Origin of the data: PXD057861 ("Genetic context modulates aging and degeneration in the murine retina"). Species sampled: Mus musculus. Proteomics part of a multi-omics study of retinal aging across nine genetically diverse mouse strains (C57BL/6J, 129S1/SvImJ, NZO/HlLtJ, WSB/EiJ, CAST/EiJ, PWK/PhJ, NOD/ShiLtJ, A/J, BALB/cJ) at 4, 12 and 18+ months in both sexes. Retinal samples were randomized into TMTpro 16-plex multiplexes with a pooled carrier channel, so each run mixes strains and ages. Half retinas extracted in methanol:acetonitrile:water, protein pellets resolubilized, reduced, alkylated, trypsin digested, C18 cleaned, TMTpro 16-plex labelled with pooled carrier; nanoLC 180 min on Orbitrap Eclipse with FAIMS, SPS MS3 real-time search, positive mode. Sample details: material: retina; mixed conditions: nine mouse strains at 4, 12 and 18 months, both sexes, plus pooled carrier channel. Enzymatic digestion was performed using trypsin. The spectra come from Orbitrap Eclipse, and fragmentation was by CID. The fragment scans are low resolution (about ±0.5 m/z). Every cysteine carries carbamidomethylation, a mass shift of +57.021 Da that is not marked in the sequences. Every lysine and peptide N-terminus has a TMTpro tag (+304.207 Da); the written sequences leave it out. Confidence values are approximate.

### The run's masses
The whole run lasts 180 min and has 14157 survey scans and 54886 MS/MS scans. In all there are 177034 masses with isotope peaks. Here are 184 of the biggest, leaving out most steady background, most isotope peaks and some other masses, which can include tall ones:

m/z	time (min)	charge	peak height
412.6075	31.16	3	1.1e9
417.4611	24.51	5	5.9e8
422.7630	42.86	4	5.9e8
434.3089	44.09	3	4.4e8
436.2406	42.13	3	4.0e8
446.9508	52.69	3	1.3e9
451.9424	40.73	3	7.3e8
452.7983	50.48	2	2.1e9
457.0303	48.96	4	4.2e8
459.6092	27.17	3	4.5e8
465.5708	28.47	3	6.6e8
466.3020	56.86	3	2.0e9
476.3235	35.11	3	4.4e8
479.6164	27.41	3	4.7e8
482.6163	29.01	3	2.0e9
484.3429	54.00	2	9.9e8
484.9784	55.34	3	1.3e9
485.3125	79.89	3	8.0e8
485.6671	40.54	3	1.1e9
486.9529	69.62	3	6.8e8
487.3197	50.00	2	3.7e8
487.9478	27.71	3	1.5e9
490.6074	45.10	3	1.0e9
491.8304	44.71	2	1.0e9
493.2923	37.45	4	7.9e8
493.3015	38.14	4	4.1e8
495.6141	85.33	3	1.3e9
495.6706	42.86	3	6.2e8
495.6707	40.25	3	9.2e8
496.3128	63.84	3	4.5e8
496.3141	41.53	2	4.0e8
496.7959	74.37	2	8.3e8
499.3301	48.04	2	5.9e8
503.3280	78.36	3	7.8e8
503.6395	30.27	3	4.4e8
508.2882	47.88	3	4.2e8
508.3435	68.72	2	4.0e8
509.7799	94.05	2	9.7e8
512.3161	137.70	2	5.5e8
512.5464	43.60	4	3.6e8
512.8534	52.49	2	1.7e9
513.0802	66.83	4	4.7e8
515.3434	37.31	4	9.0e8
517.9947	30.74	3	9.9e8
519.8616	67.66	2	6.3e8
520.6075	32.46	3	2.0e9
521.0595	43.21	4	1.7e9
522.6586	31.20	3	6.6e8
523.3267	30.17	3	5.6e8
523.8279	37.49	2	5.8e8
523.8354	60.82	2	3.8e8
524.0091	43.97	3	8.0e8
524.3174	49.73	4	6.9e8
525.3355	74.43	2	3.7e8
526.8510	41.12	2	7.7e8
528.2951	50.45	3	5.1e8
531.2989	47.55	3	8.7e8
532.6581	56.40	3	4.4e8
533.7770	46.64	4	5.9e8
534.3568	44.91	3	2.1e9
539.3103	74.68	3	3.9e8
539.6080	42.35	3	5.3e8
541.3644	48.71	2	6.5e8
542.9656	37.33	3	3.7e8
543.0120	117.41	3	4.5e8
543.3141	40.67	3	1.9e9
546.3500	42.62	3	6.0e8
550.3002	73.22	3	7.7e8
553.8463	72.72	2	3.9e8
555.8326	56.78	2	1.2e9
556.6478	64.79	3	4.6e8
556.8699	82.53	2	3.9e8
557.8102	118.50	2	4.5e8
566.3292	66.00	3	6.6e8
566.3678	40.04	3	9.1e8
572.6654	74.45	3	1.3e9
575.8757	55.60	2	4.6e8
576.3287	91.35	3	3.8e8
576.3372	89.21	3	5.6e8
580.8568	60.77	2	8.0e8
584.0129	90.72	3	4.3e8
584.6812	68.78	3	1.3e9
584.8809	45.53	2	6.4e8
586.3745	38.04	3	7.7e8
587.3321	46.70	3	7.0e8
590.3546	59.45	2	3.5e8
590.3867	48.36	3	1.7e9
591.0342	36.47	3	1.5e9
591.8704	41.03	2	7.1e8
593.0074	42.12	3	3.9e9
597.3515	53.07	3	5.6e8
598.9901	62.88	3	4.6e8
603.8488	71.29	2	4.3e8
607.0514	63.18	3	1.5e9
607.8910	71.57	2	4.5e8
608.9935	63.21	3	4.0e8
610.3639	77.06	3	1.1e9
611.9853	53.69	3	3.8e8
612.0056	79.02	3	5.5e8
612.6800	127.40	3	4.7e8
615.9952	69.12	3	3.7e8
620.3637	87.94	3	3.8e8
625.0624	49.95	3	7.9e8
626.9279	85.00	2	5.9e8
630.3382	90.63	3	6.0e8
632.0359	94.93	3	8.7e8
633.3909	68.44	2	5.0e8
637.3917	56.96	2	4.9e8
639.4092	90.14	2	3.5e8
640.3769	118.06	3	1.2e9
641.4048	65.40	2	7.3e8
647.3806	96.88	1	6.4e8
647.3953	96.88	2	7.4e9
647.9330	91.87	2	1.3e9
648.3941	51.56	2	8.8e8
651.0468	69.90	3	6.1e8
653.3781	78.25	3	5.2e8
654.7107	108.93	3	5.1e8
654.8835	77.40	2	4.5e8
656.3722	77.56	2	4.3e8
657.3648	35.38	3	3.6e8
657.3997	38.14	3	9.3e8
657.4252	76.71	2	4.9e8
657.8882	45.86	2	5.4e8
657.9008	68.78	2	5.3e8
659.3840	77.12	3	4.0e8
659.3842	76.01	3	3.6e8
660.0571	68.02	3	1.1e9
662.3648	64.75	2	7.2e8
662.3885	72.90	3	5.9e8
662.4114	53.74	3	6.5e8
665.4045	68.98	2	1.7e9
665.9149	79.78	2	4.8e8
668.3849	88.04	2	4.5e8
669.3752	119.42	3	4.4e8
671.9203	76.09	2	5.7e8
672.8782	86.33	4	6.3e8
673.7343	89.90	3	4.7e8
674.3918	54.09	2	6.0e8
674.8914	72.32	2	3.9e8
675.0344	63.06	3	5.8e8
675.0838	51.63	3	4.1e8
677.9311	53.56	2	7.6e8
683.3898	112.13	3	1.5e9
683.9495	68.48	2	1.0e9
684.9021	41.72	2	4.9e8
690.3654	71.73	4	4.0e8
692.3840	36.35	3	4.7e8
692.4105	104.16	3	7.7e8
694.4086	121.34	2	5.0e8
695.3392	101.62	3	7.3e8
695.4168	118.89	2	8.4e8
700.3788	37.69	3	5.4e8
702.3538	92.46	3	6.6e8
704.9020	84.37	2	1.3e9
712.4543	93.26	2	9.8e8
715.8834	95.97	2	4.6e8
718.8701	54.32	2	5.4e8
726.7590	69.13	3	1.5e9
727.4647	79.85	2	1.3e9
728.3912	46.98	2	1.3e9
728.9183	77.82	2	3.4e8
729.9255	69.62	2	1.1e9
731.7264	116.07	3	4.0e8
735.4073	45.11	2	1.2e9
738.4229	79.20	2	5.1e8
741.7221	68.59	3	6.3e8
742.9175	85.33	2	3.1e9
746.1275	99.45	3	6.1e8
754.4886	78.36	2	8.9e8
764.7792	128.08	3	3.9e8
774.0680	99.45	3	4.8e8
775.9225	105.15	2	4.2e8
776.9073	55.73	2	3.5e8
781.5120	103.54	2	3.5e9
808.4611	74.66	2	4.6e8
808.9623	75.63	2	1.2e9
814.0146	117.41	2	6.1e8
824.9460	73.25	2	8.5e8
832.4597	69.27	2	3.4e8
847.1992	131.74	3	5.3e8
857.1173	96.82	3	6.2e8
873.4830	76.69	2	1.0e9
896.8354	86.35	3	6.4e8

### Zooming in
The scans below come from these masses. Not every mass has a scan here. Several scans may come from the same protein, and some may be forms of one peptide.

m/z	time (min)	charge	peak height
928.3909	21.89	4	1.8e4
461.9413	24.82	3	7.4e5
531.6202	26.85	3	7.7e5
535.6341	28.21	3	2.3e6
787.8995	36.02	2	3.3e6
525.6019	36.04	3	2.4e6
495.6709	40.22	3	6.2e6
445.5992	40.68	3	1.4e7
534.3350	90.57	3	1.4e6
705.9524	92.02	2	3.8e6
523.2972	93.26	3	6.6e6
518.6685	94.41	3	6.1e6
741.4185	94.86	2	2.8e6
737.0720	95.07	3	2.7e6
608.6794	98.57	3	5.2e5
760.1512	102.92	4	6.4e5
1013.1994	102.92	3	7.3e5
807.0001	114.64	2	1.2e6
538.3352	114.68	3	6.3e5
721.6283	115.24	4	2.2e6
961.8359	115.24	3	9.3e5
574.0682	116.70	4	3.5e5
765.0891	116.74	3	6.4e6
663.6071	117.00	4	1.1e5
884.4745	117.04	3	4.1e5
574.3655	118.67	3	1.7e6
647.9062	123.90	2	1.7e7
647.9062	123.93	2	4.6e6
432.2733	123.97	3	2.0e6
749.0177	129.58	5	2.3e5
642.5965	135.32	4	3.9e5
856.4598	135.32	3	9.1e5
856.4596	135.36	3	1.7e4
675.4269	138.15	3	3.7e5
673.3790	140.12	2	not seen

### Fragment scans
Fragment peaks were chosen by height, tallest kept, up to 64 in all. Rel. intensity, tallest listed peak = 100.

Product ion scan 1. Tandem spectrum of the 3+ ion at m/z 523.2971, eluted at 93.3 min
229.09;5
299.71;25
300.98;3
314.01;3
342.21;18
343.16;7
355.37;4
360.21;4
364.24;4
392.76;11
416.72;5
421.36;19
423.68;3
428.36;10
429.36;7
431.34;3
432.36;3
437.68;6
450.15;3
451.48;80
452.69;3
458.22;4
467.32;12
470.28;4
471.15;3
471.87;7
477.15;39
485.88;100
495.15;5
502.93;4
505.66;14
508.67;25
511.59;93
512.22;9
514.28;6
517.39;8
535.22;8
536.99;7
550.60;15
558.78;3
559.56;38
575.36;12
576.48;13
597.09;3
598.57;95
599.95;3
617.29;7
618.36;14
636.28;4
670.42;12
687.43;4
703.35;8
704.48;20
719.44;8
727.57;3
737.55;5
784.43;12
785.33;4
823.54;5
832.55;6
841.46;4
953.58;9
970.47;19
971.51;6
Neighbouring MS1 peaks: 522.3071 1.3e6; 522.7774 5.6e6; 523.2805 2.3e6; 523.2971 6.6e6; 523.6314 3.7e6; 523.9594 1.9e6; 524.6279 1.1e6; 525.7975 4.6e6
Proposed sequence: FAFNGEFK
Estimated confidence: very strong
Labelled peaks: y1 = 451.48 | y2 = 598.57 | y2++ = 299.71 | y3 = 727.57 | y3++ = 364.24 | y7++ = 558.78 | b3 = 670.42 | b5 = 841.46 | b5++ = 421.36 | b6 = 970.47 | b6++ = 485.88 | b7++ = 559.56 | y4++ or b4++ = 392.76 | y4 or b4 = 784.43 | b6 M+1 = 971.51

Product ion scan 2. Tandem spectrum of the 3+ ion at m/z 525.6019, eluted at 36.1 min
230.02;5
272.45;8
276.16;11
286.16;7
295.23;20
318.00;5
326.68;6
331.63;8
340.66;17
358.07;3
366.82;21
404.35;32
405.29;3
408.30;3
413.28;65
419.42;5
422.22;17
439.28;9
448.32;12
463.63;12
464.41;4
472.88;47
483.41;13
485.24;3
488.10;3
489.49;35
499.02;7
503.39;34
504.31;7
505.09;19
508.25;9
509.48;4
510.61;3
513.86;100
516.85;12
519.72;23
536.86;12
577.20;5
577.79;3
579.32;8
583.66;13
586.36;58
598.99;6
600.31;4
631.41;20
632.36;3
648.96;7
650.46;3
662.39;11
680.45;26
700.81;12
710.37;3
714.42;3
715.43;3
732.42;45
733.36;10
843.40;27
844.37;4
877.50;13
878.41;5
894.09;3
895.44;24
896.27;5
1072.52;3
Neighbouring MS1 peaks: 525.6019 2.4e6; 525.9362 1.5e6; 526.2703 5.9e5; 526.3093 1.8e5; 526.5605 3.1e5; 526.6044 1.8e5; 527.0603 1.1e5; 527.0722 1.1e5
Proposed sequence: NCTYTQVQTR
Estimated confidence: very strong
Labelled peaks: y2 = 276.16 | y3 = 404.35 | y4 = 503.39 | y5 = 631.41 | y6 = 732.42 | y6++ = 366.82 | y7 = 895.44 | y7++ = 448.32 | y8++ = 499.02 | b1 = 419.42 | b2 = 579.32 | b3 = 680.45 | b4 = 843.40 | b5++ = 472.88 | b6 = 1072.52 | b6++ = 536.86 | b7++ = 586.36 | b8++ = 650.46 | b9++ = 700.81 | y4-H2O = 485.24 | y6-H2O = 714.42 | y6-NH3 = 715.43 | y7-H2O = 877.50 | y7-H2O++ = 439.28 | b3-H2O = 662.39 | prec-H2O+++ = 519.72 | y3 M+1 = 405.29 | y4 M+1 = 504.31 | y5 M+1 = 632.36 | y6 M+1 = 733.36 | b4 M+1 = 844.37 | y7-H2O M+1 = 878.41 | y7 M+1 = 896.27

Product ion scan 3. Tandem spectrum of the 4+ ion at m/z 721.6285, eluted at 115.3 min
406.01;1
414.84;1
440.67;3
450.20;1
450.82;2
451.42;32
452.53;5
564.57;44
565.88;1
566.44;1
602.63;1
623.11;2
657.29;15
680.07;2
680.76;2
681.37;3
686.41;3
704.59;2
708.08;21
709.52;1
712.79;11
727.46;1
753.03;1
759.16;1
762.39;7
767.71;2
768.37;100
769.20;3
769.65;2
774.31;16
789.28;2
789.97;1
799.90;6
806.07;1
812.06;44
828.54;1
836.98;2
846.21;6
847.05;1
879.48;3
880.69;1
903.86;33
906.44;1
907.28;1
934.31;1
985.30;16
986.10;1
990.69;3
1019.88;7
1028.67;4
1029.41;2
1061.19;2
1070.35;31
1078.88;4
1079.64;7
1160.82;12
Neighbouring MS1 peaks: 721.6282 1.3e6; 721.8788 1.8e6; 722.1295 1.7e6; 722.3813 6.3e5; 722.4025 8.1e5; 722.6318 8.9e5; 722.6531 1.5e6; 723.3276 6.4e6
Proposed sequence: SLEDFAHSGIDTIDYSTYLK
Estimated confidence: very strong
Labelled peaks: y1 = 451.42 | y2 = 564.57 | y6 = 1078.88 | y9++ = 704.59 | y10++ = 762.39 | y16+++ = 712.79 | b10++ = 681.37 | b13++ = 846.21 | b14++ = 903.86 | b15++ = 985.30 | b16++ = 1028.67 | b18++ = 1160.82 | b17-H2O++ = 1070.35 | y1 M+1 = 452.53

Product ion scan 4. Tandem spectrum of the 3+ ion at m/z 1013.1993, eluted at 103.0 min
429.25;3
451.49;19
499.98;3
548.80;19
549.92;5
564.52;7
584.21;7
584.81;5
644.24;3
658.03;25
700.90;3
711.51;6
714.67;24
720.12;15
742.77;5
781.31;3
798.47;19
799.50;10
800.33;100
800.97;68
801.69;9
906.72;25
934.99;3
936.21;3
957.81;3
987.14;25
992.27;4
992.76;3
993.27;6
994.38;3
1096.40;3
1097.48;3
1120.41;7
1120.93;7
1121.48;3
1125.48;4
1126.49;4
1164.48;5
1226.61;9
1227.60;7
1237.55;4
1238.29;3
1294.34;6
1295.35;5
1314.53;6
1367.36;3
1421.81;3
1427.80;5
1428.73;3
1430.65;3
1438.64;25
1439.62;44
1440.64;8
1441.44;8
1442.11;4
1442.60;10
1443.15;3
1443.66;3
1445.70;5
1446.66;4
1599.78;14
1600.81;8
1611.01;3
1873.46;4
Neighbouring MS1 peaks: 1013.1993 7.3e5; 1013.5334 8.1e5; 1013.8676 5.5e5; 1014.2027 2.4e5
Proposed sequence: KDEDAFLGDPDTDPDSFLK
Estimated confidence: very strong
Labelled peaks: y3 = 711.51 | y4 = 798.47 | y7 = 1125.48 | y8 = 1226.61 | y10 = 1438.64 | y10++ = 720.12 | y14++ = 936.21 | b4++ = 548.80 | b5++ = 584.21 | b6++ = 658.03 | b7 = 1427.80 | b7++ = 714.67 | b9 = 1599.78 | b9++ = 800.33 | b11++ = 906.72 | b17++ = 1237.55 | b18++ = 1294.34 | y4 M+1 = 799.50 | y8 M+1 = 1227.60 | b7 M+1 = 1428.73 | b9 M+1 = 1600.81

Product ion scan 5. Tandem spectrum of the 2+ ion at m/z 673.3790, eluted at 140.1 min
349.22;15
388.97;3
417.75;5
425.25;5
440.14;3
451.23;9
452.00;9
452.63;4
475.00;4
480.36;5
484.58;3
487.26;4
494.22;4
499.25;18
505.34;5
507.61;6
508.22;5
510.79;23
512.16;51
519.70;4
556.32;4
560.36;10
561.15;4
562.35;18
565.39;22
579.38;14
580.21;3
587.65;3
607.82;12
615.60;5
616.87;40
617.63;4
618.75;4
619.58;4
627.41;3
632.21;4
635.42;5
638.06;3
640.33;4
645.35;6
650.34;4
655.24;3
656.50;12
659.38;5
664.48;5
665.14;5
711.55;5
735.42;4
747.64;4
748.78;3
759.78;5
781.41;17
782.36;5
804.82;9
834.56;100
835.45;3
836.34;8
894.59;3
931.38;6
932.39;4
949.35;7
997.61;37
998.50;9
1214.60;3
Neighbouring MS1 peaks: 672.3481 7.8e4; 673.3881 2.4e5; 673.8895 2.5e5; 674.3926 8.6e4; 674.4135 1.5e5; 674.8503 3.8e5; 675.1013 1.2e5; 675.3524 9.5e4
Proposed sequence: FIIGVYCGL
Estimated confidence: very strong
Labelled peaks: y3 = 349.22 | y4 = 512.16 | y7 = 781.41 | y8 = 894.59 | b2 = 565.39 | b4 = 735.42 | b5 = 834.56 | b6 = 997.61 | b8 = 1214.60 | y4-H2O = 494.22 | prec-H2O++ = 664.48 | y7 M+1 = 782.36 | b5 M+1 = 835.45 | b6 M+1 = 998.50

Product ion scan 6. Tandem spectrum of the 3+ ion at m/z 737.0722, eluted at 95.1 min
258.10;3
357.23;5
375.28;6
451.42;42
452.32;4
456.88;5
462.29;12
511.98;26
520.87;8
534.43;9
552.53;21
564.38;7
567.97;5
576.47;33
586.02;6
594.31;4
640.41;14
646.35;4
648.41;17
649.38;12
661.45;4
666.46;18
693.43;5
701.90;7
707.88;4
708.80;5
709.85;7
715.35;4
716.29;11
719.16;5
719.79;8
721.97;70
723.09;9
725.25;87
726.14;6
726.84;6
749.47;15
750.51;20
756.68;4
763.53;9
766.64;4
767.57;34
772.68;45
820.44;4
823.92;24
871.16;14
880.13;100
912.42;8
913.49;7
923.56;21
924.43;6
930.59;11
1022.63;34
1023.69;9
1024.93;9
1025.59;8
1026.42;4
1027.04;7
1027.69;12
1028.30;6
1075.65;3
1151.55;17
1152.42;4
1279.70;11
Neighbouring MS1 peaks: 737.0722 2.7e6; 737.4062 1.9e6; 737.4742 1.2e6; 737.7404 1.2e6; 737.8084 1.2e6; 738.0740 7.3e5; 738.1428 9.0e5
Proposed sequence: QIDYVVEQYTNTK
Estimated confidence: very strong
Labelled peaks: y1 = 451.42 | y2 = 552.53 | y3 = 666.46 | y4 = 767.57 | y5 = 930.59 | y7++ = 594.31 | y9++ = 693.43 | b3 = 661.45 | b5 = 923.56 | b5++ = 462.29 | b6 = 1022.63 | b6++ = 511.98 | b7 = 1151.55 | b7++ = 576.47 | b8 = 1279.70 | b8++ = 640.41 | b9++ = 721.97 | b10++ = 772.68 | b12++ = 880.13 | y2-H2O = 534.43 | y3-H2O = 648.41 | y4-H2O = 749.47 | y4-NH3 = 750.51 | y6-H2O++ = 520.87 | b10-H2O++ = 763.53 | b11-H2O++ = 820.44 | b12-H2O++ = 871.16 | y11-NH3++ or y11-H2O++ = 823.92 | y1 M+1 = 452.32 | b5 M+1 = 924.43 | b6 M+1 = 1023.69 | b7 M+1 = 1152.42

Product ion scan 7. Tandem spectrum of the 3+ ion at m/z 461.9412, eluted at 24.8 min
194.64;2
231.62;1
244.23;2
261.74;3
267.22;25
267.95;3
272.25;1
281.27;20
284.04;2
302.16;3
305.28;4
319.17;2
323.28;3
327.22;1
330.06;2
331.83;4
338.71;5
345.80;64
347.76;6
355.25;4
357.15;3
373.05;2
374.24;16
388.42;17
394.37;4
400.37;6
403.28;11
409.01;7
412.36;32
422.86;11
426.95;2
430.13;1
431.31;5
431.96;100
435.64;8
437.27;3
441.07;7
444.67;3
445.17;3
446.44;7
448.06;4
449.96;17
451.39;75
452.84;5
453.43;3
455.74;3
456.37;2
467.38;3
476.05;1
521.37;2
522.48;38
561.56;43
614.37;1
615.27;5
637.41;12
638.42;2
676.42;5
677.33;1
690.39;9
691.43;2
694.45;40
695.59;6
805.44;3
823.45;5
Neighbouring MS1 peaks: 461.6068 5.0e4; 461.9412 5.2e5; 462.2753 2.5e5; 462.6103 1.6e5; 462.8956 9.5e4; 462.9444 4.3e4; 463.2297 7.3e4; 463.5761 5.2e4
Proposed sequence: QAGDVSAK
Estimated confidence: strong
Labelled peaks: y1 = 451.39 | y2 = 522.48 | y5 = 823.45 | y5++ = 412.36 | y6++ = 441.07 | b3 = 561.56 | b3++ = 281.27 | b4 = 676.42 | b5++ = 388.42 | b6++ = 431.96 | y5-H2O++ = 403.28 | b6-H2O++ = 422.86 | b4 M+1 = 677.33

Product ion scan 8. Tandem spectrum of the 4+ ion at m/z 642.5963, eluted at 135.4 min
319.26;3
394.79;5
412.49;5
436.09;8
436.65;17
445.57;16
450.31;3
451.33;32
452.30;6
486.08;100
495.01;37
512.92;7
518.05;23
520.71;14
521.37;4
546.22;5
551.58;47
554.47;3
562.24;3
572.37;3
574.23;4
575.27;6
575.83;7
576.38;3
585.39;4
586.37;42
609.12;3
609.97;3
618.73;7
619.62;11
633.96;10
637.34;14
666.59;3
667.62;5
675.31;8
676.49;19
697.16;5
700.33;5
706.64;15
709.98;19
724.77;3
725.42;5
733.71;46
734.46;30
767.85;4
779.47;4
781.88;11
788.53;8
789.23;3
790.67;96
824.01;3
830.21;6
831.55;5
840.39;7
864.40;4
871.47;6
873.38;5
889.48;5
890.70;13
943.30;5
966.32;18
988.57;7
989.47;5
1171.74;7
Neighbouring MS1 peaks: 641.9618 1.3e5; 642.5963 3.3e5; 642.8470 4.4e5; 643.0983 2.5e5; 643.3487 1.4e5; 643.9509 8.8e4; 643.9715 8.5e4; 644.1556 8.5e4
Proposed sequence: AGEIITVLDDSDPNWWK
Estimated confidence: very strong
Labelled peaks: y1 = 451.33 | y2 = 637.34 | y2++ = 319.26 | y5++ = 518.05 | y6++ = 575.27 | y8++ = 676.49 | y9++ = 733.71 | y10++ = 790.67 | y12++ = 890.70 | b3 = 562.24 | b4 = 675.31 | b5 = 788.53 | b6 = 889.48 | b7 = 988.57 | b7++ = 495.01 | b8++ = 551.58 | b11++ = 709.98 | b15++ = 966.32 | b6-H2O = 871.47 | y10-NH3++ or y10-H2O++ = 781.88 | y1 M+1 = 452.30 | b7 M+1 = 989.47

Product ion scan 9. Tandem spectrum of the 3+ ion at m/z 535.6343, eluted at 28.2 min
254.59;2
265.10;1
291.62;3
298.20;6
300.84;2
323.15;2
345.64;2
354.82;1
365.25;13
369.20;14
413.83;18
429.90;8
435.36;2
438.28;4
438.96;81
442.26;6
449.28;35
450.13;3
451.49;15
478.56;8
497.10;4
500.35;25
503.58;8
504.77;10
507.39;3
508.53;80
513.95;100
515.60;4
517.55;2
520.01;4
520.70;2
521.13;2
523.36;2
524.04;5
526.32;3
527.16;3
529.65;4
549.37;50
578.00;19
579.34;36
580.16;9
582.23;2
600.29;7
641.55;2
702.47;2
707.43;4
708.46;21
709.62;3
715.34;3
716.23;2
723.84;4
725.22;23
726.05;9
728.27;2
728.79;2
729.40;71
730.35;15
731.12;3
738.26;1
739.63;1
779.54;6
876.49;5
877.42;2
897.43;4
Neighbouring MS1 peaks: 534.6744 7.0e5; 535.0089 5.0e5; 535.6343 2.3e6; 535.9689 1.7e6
Proposed sequence: HSAEPAEAGK
Estimated confidence: very strong
Labelled peaks: y1 = 451.49 | y2 = 508.53 | y3 = 579.34 | y4 = 708.46 | y5 = 779.54 | y6 = 876.49 | y6++ = 438.96 | b1 = 442.26 | b3 = 600.29 | b4 = 729.40 | b4++ = 365.25 | b5++ = 413.83 | b6 = 897.43 | b6++ = 449.28 | b7++ = 513.95 | b8++ = 549.37 | b9++ = 578.00 | b7-H2O++ = 504.77 | y3 M+1 = 580.16 | y4 M+1 = 709.62 | b4 M+1 = 730.35 | y6 M+1 = 877.42

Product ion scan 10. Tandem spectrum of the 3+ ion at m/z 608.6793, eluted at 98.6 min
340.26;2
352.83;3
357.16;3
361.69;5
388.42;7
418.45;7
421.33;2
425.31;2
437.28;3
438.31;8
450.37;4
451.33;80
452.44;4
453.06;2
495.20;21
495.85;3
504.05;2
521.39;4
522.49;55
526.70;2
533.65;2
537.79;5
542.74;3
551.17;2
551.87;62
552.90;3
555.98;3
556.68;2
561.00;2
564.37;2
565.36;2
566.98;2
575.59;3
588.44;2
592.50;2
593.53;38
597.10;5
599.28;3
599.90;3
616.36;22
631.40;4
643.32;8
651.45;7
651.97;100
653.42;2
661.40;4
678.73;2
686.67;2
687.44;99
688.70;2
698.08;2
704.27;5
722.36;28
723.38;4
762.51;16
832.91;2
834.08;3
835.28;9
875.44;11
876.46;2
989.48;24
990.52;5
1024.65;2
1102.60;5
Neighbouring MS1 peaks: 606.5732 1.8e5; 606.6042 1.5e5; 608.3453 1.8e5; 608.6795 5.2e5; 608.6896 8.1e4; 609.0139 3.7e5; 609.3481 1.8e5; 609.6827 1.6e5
Proposed sequence: YYMLNIEAAK
Estimated confidence: very strong
Labelled peaks: y1 = 451.33 | y2 = 522.49 | y3 = 593.53 | y4 = 722.36 | y5 = 835.28 | y5++ = 418.45 | b2 = 631.40 | b3 = 762.51 | b4 = 875.44 | b4++ = 438.31 | b5 = 989.48 | b5++ = 495.20 | b6 = 1102.60 | b6++ = 551.87 | b7++ = 616.36 | b8++ = 651.97 | b9++ = 687.44 | y1 M+1 = 452.44 | y4 M+1 = 723.38 | b4 M+1 = 876.46 | b5 M+1 = 990.52

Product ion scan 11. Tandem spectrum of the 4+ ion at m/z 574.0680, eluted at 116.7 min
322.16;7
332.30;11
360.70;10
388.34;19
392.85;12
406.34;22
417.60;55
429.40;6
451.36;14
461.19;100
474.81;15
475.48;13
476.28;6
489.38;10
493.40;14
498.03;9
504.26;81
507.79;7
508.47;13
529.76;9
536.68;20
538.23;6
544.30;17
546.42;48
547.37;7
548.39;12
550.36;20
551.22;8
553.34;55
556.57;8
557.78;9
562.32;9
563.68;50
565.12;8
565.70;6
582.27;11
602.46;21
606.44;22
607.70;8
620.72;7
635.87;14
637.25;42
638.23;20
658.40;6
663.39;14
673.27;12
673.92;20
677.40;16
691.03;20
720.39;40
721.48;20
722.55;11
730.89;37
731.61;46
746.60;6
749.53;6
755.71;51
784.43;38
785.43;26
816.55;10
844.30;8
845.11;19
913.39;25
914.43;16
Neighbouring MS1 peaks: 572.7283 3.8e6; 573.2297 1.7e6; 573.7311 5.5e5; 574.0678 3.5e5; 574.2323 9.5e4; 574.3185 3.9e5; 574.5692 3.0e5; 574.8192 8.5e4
Proposed sequence: MGIGGLDKEFSDIFR
Estimated confidence: very strong
Labelled peaks: y2 = 322.16 | y4 = 550.36 | y5 = 637.25 | y6 = 784.43 | y6++ = 392.85 | y7 = 913.39 | y8++ = 673.27 | y9++ = 730.89 | y12+++ = 563.68 | b2 = 493.40 | b3 = 606.44 | b4 = 663.39 | b5 = 720.39 | b7++ = 474.81 | b8++ = 691.03 | b9++ = 755.71 | b9-H2O++ = 746.60 | y4 M+1 = 551.22 | y5 M+1 = 638.23 | b5 M+1 = 721.48 | y7 M+1 = 914.43

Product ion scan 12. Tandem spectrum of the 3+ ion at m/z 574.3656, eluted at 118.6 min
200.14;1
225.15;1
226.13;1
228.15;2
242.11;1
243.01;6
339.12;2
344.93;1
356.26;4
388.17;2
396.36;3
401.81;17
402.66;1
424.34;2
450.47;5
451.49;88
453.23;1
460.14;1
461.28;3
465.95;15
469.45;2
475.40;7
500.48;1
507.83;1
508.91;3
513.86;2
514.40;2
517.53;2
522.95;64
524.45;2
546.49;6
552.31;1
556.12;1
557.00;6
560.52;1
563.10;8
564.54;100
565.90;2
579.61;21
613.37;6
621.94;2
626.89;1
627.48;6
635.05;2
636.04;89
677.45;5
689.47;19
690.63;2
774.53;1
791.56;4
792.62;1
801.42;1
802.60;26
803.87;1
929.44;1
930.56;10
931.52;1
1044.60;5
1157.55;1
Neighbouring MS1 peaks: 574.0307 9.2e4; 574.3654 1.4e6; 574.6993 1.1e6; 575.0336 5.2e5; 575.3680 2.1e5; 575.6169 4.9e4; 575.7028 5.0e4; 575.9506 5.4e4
Proposed sequence: GVDLLQNLIK
Estimated confidence: strong
Labelled peaks: y1 = 451.49 | y2 = 564.54 | y3 = 677.45 | y4 = 791.56 | y4++ = 396.36 | b2 = 461.28 | b4 = 689.47 | b5 = 802.60 | b5++ = 401.81 | b6 = 930.56 | b6++ = 465.95 | b7 = 1044.60 | b7++ = 522.95 | b8++ = 579.61 | b9++ = 636.04 | y2-H2O = 546.49 | y8-H2O++ = 621.94 | b4 M+1 = 690.63 | y4 M+1 = 792.62 | b6 M+1 = 931.52

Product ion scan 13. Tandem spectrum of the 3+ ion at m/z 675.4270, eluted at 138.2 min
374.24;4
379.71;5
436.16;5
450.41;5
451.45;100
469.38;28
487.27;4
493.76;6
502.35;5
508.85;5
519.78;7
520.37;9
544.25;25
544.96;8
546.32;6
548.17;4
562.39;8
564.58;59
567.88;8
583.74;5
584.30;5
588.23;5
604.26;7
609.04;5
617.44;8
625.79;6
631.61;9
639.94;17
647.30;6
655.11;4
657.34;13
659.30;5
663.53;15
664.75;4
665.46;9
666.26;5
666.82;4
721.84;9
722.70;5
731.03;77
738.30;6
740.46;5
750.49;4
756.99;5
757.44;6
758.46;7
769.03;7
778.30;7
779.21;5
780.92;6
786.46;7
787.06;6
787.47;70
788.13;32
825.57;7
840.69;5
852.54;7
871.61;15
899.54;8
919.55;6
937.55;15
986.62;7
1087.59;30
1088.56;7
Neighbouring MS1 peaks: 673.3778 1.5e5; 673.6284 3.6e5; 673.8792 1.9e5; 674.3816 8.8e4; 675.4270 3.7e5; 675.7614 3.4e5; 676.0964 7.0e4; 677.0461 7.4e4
Proposed sequence: LLQVLDTPYLLK
Estimated confidence: very strong
Labelled peaks: y1 = 451.45 | y2 = 564.58 | y4 = 840.69 | y5 = 937.55 | y5++ = 469.38 | y6++ = 519.78 | b4 = 758.46 | b5 = 871.61 | b6 = 986.62 | b7 = 1087.59 | b7++ = 544.25 | b10++ = 731.03 | b11++ = 787.47 | b4-H2O = 740.46 | b9-H2O++ = 665.46 | b10-H2O++ = 721.84 | a3 = 631.61 | b7 M+1 = 1088.56

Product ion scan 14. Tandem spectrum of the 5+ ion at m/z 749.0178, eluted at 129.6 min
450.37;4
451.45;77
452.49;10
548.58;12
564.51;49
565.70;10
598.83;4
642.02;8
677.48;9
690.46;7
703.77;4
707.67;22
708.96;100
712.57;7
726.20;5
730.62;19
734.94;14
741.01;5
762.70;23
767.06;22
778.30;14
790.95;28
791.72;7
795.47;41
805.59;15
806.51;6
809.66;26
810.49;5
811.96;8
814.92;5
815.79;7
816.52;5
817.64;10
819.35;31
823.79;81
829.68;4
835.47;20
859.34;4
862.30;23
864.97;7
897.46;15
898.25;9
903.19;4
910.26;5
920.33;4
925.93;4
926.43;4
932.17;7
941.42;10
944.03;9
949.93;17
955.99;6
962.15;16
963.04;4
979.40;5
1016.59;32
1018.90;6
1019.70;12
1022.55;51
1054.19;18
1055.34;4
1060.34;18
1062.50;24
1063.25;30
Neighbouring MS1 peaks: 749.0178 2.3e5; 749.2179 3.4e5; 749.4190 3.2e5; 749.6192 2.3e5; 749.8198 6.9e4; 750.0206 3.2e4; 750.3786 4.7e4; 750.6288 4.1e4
Proposed sequence: LLIPERDPLEEIAENSPQTAANSAAELLK
Estimated confidence: strong
Labelled peaks: y1 = 451.45 | y2 = 564.51 | y3 = 677.48 | y13++ = 809.66 | y15++ = 910.26 | b11++ = 805.59 | b12++ = 862.30 | b13++ = 897.46 | b14++ = 962.15 | b16++ = 1062.50 | y1 M+1 = 452.49 | y2 M+1 = 565.70

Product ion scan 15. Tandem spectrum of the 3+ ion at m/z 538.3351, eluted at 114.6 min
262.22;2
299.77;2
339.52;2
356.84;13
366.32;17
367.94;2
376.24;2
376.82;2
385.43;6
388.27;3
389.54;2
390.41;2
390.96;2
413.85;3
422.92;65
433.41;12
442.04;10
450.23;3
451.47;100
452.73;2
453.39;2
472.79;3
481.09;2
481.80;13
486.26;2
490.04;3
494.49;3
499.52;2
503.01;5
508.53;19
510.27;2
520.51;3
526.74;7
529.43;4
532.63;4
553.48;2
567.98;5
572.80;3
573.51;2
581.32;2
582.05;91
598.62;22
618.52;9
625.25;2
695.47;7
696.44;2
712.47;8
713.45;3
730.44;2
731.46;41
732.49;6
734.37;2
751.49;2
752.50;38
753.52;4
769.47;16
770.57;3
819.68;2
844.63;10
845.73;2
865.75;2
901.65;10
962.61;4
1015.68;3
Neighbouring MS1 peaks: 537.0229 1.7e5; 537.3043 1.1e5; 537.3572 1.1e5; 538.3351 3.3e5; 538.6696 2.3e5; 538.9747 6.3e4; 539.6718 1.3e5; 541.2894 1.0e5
Proposed sequence: ALELLGNFK
Estimated confidence: very strong
Labelled peaks: y2 = 598.62 | y3 = 712.47 | y3++ = 356.84 | y4 = 769.47 | y4++ = 385.43 | y5++ = 442.04 | b1 = 376.24 | b3 = 618.52 | b4 = 731.46 | b4++ = 366.32 | b5 = 844.63 | b5++ = 422.92 | b6 = 901.65 | b7 = 1015.68 | b7++ = 508.53 | b8++ = 582.05 | y3-NH3 = 695.47 | y1-H2O or y5-NH3++ = 433.41 | y1 or b6++ = 451.47 | y3-NH3 M+1 = 696.44 | y3 M+1 = 713.45 | b4 M+1 = 732.49 | y4 M+1 = 770.57 | b5 M+1 = 845.73

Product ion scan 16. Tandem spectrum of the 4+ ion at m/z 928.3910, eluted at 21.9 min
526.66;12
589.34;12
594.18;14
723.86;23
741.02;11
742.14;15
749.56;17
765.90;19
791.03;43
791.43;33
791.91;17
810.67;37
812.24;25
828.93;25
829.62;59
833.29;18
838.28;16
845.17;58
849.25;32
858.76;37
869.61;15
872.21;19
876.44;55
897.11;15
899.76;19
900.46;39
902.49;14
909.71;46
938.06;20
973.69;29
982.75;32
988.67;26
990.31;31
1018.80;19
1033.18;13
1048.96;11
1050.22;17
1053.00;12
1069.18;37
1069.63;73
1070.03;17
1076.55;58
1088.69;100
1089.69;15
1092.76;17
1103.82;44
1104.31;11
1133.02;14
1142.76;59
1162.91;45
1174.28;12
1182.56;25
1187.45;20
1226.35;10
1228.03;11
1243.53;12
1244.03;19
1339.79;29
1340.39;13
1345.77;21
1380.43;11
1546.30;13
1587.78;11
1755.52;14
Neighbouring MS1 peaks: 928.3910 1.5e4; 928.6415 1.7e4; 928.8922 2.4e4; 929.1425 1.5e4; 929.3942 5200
Proposed sequence: not identified

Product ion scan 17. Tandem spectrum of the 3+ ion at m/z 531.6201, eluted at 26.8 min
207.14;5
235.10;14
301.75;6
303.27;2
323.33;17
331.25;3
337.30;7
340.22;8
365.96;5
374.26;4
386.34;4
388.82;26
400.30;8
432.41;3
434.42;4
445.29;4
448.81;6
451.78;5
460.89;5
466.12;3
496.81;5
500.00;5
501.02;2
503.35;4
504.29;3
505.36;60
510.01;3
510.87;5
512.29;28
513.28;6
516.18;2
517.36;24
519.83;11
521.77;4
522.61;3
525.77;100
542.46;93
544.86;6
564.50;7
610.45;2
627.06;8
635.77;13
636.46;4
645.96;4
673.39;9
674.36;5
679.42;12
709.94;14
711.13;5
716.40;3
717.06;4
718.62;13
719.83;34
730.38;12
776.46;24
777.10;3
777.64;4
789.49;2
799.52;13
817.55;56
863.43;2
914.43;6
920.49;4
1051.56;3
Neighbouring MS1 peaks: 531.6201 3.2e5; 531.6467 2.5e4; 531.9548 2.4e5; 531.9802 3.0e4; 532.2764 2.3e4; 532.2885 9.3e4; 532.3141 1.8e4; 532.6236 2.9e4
Proposed sequence: not identified

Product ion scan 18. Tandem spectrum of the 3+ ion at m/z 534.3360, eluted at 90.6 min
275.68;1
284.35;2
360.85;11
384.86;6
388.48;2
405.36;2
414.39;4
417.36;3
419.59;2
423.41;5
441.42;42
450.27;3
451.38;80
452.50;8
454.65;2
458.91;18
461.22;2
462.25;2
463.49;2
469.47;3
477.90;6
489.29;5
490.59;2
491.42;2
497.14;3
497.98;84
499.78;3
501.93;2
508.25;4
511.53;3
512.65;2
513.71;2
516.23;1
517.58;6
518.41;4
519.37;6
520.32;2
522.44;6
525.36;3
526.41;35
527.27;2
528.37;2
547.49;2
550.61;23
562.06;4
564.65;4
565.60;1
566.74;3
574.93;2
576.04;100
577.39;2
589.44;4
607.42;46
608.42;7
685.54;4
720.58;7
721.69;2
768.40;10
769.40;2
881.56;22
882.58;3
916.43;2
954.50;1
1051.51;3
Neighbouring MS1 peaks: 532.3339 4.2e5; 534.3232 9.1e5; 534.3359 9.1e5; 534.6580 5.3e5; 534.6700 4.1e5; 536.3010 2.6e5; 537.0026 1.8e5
Proposed sequence: TNTFIIGVK
Estimated confidence: very strong
Labelled peaks: y1 = 451.38 | y2 = 550.61 | y3 = 607.42 | y4 = 720.58 | y4++ = 360.85 | y5++ = 417.36 | b4 = 768.40 | b4++ = 384.86 | b5 = 881.56 | b5++ = 441.42 | b6++ = 497.98 | b7 = 1051.51 | b7++ = 526.41 | b8++ = 576.04 | y1 M+1 = 452.50 | y3 M+1 = 608.42 | y4 M+1 = 721.69 | b4 M+1 = 769.40 | b5 M+1 = 882.58

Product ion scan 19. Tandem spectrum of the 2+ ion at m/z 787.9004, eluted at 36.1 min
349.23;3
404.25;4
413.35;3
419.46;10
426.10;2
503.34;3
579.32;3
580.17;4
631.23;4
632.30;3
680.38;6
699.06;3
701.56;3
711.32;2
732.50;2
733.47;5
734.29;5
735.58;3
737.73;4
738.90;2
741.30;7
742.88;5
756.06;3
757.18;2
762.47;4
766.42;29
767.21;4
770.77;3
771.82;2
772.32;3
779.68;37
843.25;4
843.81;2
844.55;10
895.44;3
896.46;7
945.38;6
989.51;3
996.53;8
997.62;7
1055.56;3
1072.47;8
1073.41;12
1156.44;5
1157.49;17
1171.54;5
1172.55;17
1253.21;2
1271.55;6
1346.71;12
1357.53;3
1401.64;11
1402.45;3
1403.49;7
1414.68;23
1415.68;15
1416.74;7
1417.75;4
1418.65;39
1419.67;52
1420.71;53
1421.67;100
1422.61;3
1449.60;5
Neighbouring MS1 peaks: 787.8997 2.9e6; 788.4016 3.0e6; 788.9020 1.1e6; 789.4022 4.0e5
The same neutral mass as scan 2, at another charge and at about the same time. Shared peaks include that scan's b2, b3, b6, y3, y4, y5, y6 and y7.
Proposed sequence: NCTYTQVQTR
Estimated confidence: strong
Labelled peaks: y3 = 404.25 | y4 = 503.34 | y5 = 631.23 | y6 = 732.50 | y7 = 895.44 | y8 = 996.53 | y9 = 1156.44 | b1 = 419.46 | b2 = 579.32 | b3 = 680.38 | b6 = 1072.47 | b7 = 1171.54 | b6-NH3 = 1055.56

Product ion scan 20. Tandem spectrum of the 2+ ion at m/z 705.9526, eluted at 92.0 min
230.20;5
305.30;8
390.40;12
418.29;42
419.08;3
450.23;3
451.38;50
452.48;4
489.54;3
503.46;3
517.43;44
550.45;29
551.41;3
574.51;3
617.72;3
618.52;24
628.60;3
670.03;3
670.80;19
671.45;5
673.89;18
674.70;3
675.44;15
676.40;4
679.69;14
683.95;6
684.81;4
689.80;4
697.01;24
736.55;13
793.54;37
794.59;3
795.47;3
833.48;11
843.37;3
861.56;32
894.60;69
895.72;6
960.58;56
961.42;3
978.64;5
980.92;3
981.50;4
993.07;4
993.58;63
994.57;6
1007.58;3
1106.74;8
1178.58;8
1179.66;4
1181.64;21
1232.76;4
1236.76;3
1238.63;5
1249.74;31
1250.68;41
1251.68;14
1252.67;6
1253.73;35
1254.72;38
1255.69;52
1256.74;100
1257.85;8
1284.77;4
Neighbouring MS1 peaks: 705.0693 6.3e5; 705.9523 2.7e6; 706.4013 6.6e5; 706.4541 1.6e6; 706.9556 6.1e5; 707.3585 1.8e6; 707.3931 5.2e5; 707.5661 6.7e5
Proposed sequence: LVTGWVK
Estimated confidence: very strong
Labelled peaks: y1 = 451.38 | y2 = 550.45 | y3 = 736.55 | y4 = 793.54 | y5 = 894.60 | y6 = 993.58 | b1 = 418.29 | b2 = 517.43 | b3 = 618.52 | b4 = 675.44 | b5 = 861.56 | b6 = 960.58 | a1 = 390.40 | a2 = 489.54 | a5 = 833.48 | prec-H2O++ = 697.01 | y1 M+1 = 452.48 | y2 M+1 = 551.41 | b4 M+1 = 676.40 | y4 M+1 = 794.59 | y5 M+1 = 895.72 | b6 M+1 = 961.42 | y6 M+1 = 994.57

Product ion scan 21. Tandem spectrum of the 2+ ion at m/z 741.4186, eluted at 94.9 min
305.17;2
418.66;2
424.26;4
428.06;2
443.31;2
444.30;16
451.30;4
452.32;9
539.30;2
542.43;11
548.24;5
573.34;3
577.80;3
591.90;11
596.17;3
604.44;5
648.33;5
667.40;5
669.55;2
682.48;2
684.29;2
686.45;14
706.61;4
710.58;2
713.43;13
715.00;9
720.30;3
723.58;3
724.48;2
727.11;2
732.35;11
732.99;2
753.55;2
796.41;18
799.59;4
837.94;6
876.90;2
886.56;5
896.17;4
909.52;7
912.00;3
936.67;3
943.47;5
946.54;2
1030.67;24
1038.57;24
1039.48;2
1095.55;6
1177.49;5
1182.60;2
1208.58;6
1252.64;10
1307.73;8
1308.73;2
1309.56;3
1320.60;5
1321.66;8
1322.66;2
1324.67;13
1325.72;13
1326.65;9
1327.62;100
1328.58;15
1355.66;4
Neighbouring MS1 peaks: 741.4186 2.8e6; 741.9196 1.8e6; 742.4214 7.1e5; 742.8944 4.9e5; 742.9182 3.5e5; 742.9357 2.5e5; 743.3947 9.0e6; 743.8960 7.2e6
Proposed sequence: FSGAELEGLVR
Estimated confidence: very strong
Labelled peaks: y4 = 444.30 | y5 = 573.34 | y6 = 686.45 | y8 = 886.56 | y9 = 943.47 | y10 = 1030.67 | b1 = 452.32 | b2 = 539.30 | b4 = 667.40 | b5 = 796.41 | b6 = 909.52 | b7 = 1038.57 | b8 = 1095.55 | b9 = 1208.58 | b10 = 1307.73 | a1 = 424.26 | prec-H2O++ = 732.35 | b7 M+1 = 1039.48 | b10 M+1 = 1308.73

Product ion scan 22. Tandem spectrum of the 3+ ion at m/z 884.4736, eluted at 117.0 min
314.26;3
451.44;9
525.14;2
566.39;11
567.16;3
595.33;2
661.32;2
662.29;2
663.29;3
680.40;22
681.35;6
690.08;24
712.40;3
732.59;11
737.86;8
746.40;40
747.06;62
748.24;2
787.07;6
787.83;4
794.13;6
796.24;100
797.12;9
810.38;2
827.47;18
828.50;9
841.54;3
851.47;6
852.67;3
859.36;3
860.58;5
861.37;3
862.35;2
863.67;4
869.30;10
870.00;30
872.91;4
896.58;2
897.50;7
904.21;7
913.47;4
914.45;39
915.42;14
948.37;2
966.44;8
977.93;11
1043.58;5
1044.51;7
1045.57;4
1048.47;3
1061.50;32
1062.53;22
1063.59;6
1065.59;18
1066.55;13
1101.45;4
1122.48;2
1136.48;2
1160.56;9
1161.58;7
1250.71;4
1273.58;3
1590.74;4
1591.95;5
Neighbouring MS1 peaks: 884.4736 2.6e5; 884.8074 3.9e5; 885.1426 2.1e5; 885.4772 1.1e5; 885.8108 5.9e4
Proposed sequence: NNQAFSVGQQLVFSFNDK
Estimated confidence: very strong
Labelled peaks: y1 = 451.44 | y2 = 566.39 | y3 = 680.40 | y4 = 827.47 | y5 = 914.45 | y6 = 1061.50 | y7 = 1160.56 | y8 = 1273.58 | y11++ = 794.13 | b3 = 661.32 | b4 = 732.59 | b6 = 966.44 | b7 = 1065.59 | b8 = 1122.48 | b9 = 1250.71 | b10++ = 690.08 | b11++ = 746.40 | b12 = 1590.74 | b12++ = 796.24 | b13++ = 869.30 | y3-NH3 = 663.29 | y4-NH3 = 810.38 | y5-H2O = 896.58 | y5-NH3 = 897.50 | y6-NH3 = 1044.51 | b7-NH3 = 1048.47 | b12-H2O++ = 787.07 | b13-H2O++ = 860.58 | a5 = 851.47 | b15-H2O++ or b15-NH3++ = 977.93 | y3 M+1 = 681.35 | y4 M+1 = 828.50 | y5 M+1 = 915.42 | y6-NH3 M+1 = 1045.57 | y6 M+1 = 1062.53 | b7 M+1 = 1066.55 | y7 M+1 = 1161.58

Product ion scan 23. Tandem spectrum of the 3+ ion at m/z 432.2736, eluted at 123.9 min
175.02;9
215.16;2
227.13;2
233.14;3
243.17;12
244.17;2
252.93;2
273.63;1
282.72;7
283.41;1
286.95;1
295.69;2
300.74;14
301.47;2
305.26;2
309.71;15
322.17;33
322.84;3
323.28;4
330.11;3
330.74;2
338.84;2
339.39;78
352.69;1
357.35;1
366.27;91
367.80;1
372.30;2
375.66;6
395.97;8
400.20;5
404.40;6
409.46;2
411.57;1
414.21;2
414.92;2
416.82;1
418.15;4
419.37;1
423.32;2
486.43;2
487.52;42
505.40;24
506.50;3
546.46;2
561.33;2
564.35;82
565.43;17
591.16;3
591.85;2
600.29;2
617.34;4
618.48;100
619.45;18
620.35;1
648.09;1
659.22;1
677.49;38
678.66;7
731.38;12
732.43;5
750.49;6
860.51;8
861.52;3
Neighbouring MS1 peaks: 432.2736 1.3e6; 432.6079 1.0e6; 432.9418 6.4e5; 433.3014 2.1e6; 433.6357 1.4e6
Proposed sequence: VTILELFR
Estimated confidence: very strong
Labelled peaks: y1 = 175.02 | y2 = 322.17 | y4 = 564.35 | y4++ = 282.72 | y5 = 677.49 | y5++ = 339.39 | y6++ = 395.97 | b1 = 404.40 | b2 = 505.40 | b3 = 618.48 | b3++ = 309.71 | b4 = 731.38 | b4++ = 366.27 | b5 = 860.51 | b6++ = 487.52 | y2-NH3 = 305.26 | b2 M+1 = 506.50 | y4 M+1 = 565.43 | b3 M+1 = 619.45 | y5 M+1 = 678.66 | b4 M+1 = 732.43 | b5 M+1 = 861.52

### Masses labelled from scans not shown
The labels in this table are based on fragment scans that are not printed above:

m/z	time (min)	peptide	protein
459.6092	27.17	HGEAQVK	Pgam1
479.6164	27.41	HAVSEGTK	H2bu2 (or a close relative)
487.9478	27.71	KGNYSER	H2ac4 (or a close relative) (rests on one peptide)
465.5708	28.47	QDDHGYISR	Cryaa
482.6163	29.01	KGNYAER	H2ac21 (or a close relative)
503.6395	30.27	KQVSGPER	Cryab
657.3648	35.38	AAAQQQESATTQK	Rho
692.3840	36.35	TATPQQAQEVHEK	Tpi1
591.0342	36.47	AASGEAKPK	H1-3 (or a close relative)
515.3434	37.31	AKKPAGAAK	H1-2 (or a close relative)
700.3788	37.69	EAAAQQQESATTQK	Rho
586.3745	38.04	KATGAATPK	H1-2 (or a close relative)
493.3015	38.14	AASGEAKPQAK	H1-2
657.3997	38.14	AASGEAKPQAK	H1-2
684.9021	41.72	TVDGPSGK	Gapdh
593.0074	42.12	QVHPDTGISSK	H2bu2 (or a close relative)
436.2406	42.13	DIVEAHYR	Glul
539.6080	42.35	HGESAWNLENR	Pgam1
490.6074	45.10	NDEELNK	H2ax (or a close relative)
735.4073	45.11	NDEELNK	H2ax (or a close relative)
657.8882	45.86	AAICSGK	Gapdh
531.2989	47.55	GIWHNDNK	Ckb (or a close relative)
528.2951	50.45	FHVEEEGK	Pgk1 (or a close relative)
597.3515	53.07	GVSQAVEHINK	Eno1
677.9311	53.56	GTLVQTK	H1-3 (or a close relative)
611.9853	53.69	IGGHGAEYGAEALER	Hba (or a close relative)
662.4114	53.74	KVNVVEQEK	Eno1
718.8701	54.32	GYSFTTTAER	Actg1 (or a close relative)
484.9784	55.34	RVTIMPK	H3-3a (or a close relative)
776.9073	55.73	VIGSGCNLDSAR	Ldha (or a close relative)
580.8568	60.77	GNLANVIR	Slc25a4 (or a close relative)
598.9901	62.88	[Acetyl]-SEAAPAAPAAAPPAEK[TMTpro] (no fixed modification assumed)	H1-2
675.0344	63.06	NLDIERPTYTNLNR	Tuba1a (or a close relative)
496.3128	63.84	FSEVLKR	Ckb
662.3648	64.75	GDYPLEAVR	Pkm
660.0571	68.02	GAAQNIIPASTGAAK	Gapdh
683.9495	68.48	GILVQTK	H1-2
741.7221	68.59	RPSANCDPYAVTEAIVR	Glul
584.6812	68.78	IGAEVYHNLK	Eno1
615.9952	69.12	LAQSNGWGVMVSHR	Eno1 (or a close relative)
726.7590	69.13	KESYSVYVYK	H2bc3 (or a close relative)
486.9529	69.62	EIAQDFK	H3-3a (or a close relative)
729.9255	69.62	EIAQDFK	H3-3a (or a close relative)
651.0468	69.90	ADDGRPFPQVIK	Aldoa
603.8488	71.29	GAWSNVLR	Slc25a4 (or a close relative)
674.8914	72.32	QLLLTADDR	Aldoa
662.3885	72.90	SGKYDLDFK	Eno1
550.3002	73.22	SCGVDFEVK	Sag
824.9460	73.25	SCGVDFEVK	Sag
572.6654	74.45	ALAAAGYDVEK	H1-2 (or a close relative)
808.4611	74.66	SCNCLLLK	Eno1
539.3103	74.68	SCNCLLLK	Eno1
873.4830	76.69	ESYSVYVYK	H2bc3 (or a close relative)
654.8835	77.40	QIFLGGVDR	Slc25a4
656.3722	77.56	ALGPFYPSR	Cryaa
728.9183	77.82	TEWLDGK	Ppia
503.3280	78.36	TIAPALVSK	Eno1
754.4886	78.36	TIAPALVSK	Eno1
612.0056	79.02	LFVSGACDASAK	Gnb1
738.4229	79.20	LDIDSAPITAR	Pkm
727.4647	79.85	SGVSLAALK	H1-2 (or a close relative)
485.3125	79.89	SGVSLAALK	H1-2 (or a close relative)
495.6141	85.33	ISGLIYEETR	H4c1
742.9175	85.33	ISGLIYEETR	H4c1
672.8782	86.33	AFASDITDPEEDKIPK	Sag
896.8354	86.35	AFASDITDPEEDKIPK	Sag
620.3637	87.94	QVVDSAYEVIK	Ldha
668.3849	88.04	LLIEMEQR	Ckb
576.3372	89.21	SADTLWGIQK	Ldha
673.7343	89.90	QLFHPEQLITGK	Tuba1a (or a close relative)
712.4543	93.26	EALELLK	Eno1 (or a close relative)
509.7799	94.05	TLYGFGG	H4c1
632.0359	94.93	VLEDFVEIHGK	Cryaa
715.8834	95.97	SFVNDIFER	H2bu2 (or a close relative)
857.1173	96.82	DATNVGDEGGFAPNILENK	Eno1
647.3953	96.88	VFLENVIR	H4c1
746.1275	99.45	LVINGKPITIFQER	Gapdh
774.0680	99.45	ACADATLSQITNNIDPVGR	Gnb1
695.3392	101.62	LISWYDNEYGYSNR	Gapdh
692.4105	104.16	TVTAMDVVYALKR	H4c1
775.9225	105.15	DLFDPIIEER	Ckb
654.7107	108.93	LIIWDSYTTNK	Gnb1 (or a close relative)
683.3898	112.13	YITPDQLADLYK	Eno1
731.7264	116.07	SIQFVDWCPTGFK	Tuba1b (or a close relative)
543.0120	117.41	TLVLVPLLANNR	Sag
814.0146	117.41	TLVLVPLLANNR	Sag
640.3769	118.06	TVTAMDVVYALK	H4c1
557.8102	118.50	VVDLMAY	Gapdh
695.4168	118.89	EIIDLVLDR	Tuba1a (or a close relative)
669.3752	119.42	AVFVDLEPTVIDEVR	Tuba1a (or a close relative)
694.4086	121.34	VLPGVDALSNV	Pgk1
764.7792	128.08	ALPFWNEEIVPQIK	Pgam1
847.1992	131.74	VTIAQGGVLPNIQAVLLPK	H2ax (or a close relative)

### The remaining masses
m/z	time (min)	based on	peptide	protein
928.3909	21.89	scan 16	unknown	-
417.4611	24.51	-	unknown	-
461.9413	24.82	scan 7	QAGDVSAK	Asap1
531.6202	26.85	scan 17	unknown	-
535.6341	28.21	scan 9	HSAEPAEAGK	Mecp2
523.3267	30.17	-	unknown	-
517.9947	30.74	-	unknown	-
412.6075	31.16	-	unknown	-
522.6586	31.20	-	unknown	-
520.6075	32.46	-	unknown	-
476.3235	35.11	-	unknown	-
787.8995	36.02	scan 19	NCTYTQVQTR	Tcea1 (or a close relative)
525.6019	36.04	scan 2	NCTYTQVQTR	Tcea1 (or a close relative)
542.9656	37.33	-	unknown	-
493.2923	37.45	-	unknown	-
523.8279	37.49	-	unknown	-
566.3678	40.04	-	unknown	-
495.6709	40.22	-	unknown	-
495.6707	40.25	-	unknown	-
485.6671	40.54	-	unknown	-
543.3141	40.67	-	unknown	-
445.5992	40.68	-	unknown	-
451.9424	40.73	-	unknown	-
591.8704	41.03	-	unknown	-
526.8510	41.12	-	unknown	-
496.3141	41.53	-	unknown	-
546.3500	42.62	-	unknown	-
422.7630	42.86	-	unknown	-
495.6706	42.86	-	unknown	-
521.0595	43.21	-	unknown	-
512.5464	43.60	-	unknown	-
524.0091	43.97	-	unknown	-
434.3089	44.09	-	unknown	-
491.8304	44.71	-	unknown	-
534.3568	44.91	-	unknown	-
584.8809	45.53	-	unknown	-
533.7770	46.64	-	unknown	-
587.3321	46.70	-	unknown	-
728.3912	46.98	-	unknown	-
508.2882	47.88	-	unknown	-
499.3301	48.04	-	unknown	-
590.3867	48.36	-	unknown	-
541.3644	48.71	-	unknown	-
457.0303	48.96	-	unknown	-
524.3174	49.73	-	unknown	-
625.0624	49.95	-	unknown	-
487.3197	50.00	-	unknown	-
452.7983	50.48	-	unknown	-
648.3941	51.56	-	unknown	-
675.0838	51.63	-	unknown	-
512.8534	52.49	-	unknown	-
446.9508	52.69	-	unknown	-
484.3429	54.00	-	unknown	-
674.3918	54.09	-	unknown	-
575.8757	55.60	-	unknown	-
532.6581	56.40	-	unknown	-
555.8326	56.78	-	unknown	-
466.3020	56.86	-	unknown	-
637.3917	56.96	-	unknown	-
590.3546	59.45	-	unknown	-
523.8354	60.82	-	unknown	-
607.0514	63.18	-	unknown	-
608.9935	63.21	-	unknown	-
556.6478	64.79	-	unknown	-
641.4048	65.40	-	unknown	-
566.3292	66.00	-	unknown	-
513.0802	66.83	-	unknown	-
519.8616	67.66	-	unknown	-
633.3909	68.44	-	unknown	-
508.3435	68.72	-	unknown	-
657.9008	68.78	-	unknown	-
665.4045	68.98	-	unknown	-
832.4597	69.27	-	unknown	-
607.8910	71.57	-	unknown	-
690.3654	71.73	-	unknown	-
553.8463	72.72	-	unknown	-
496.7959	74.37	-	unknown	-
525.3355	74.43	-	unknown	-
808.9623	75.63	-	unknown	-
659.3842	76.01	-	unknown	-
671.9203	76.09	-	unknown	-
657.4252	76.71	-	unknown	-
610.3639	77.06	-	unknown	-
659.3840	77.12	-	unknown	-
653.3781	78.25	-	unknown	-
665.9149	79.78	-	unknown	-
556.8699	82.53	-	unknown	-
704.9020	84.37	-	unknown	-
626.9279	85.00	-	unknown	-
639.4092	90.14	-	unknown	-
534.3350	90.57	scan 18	TNTFIIGVK	Ggt7
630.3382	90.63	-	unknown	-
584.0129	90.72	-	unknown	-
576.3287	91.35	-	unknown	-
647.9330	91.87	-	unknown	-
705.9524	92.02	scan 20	LVTGWVK	Idh1
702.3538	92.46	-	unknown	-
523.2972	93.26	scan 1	FAFNGEFK	Ppa2
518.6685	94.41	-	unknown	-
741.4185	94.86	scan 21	FSGAELEGLVR	Nsf
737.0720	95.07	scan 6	QIDYVVEQYTNTK	Prom1
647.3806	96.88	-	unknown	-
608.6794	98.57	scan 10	YYMLNIEAAK	Snx5
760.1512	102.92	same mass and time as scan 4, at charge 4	KDEDAFLGDPDTDPDSFLK	Ggt7
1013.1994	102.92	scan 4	KDEDAFLGDPDTDPDSFLK	Ggt7
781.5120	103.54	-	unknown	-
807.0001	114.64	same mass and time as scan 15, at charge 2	ALELLGNFK	Nsf
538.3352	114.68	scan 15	ALELLGNFK	Nsf
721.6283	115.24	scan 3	SLEDFAHSGIDTIDYSTYLK	Prom1
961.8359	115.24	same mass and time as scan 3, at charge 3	SLEDFAHSGIDTIDYSTYLK	Prom1
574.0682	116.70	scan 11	MGIGGLDKEFSDIFR	Nsf
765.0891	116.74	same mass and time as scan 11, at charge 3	MGIGGLDKEFSDIFR	Nsf
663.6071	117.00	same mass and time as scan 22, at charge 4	NNQAFSVGQQLVFSFNDK	Nsf
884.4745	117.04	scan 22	NNQAFSVGQQLVFSFNDK	Nsf
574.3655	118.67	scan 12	GVDLLQNLIK	Asap1 (or a close relative)
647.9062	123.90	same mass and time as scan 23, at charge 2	VTILELFR	Slc2a1
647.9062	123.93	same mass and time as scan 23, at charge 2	VTILELFR	Slc2a1
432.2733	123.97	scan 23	VTILELFR	Slc2a1
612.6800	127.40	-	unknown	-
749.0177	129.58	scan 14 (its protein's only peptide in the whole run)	LLIPERDPLEEIAENSPQTAANSAAELLK	Tns3 (rests on one peptide)
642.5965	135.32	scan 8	AGEIITVLDDSDPNWWK	Stam
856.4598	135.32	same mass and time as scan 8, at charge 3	AGEIITVLDDSDPNWWK	Stam
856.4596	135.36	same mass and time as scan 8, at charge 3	AGEIITVLDDSDPNWWK	Stam
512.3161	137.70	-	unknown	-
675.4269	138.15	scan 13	LLQVLDTPYLLK	Prom1
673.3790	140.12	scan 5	FIIGVYCGL	Slc2a1

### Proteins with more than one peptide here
- Scans 3, 6 and 13: 3 peptides of Prominin-1 (Prom1, O54990). These scans cover residues 212-224, 525-536 and 619-638 of its 867 residues.
- Scans 4 and 18: 2 peptides of Glutathione hydrolase 7 (Ggt7, Q99JP7). These scans cover residues 45-63 and 641-649 of its 662 residues.
- Scans 5 and 23: 2 peptides of Solute carrier family 2, facilitated glucose transporter member 1 (Slc2a1, P17809). These scans cover residues 127-135 and 257-264 of its 492 residues.
- Scans 7 and 12: 2 peptides of Arf-GAP with SH3 domain, ANK repeat and PH domain-containing protein 1 (Asap1, Q9QWY8). These scans cover residues 233-242 and 1021-1028 of its 1147 residues. 1 of the peptides could also come from a close relative.
- Scans 11, 15, 21 and 22: 4 peptides of Vesicle-fusing ATPase (Nsf, P46460). These scans cover residues 126-143, 218-232, 436-446 and 679-687 of its 744 residues.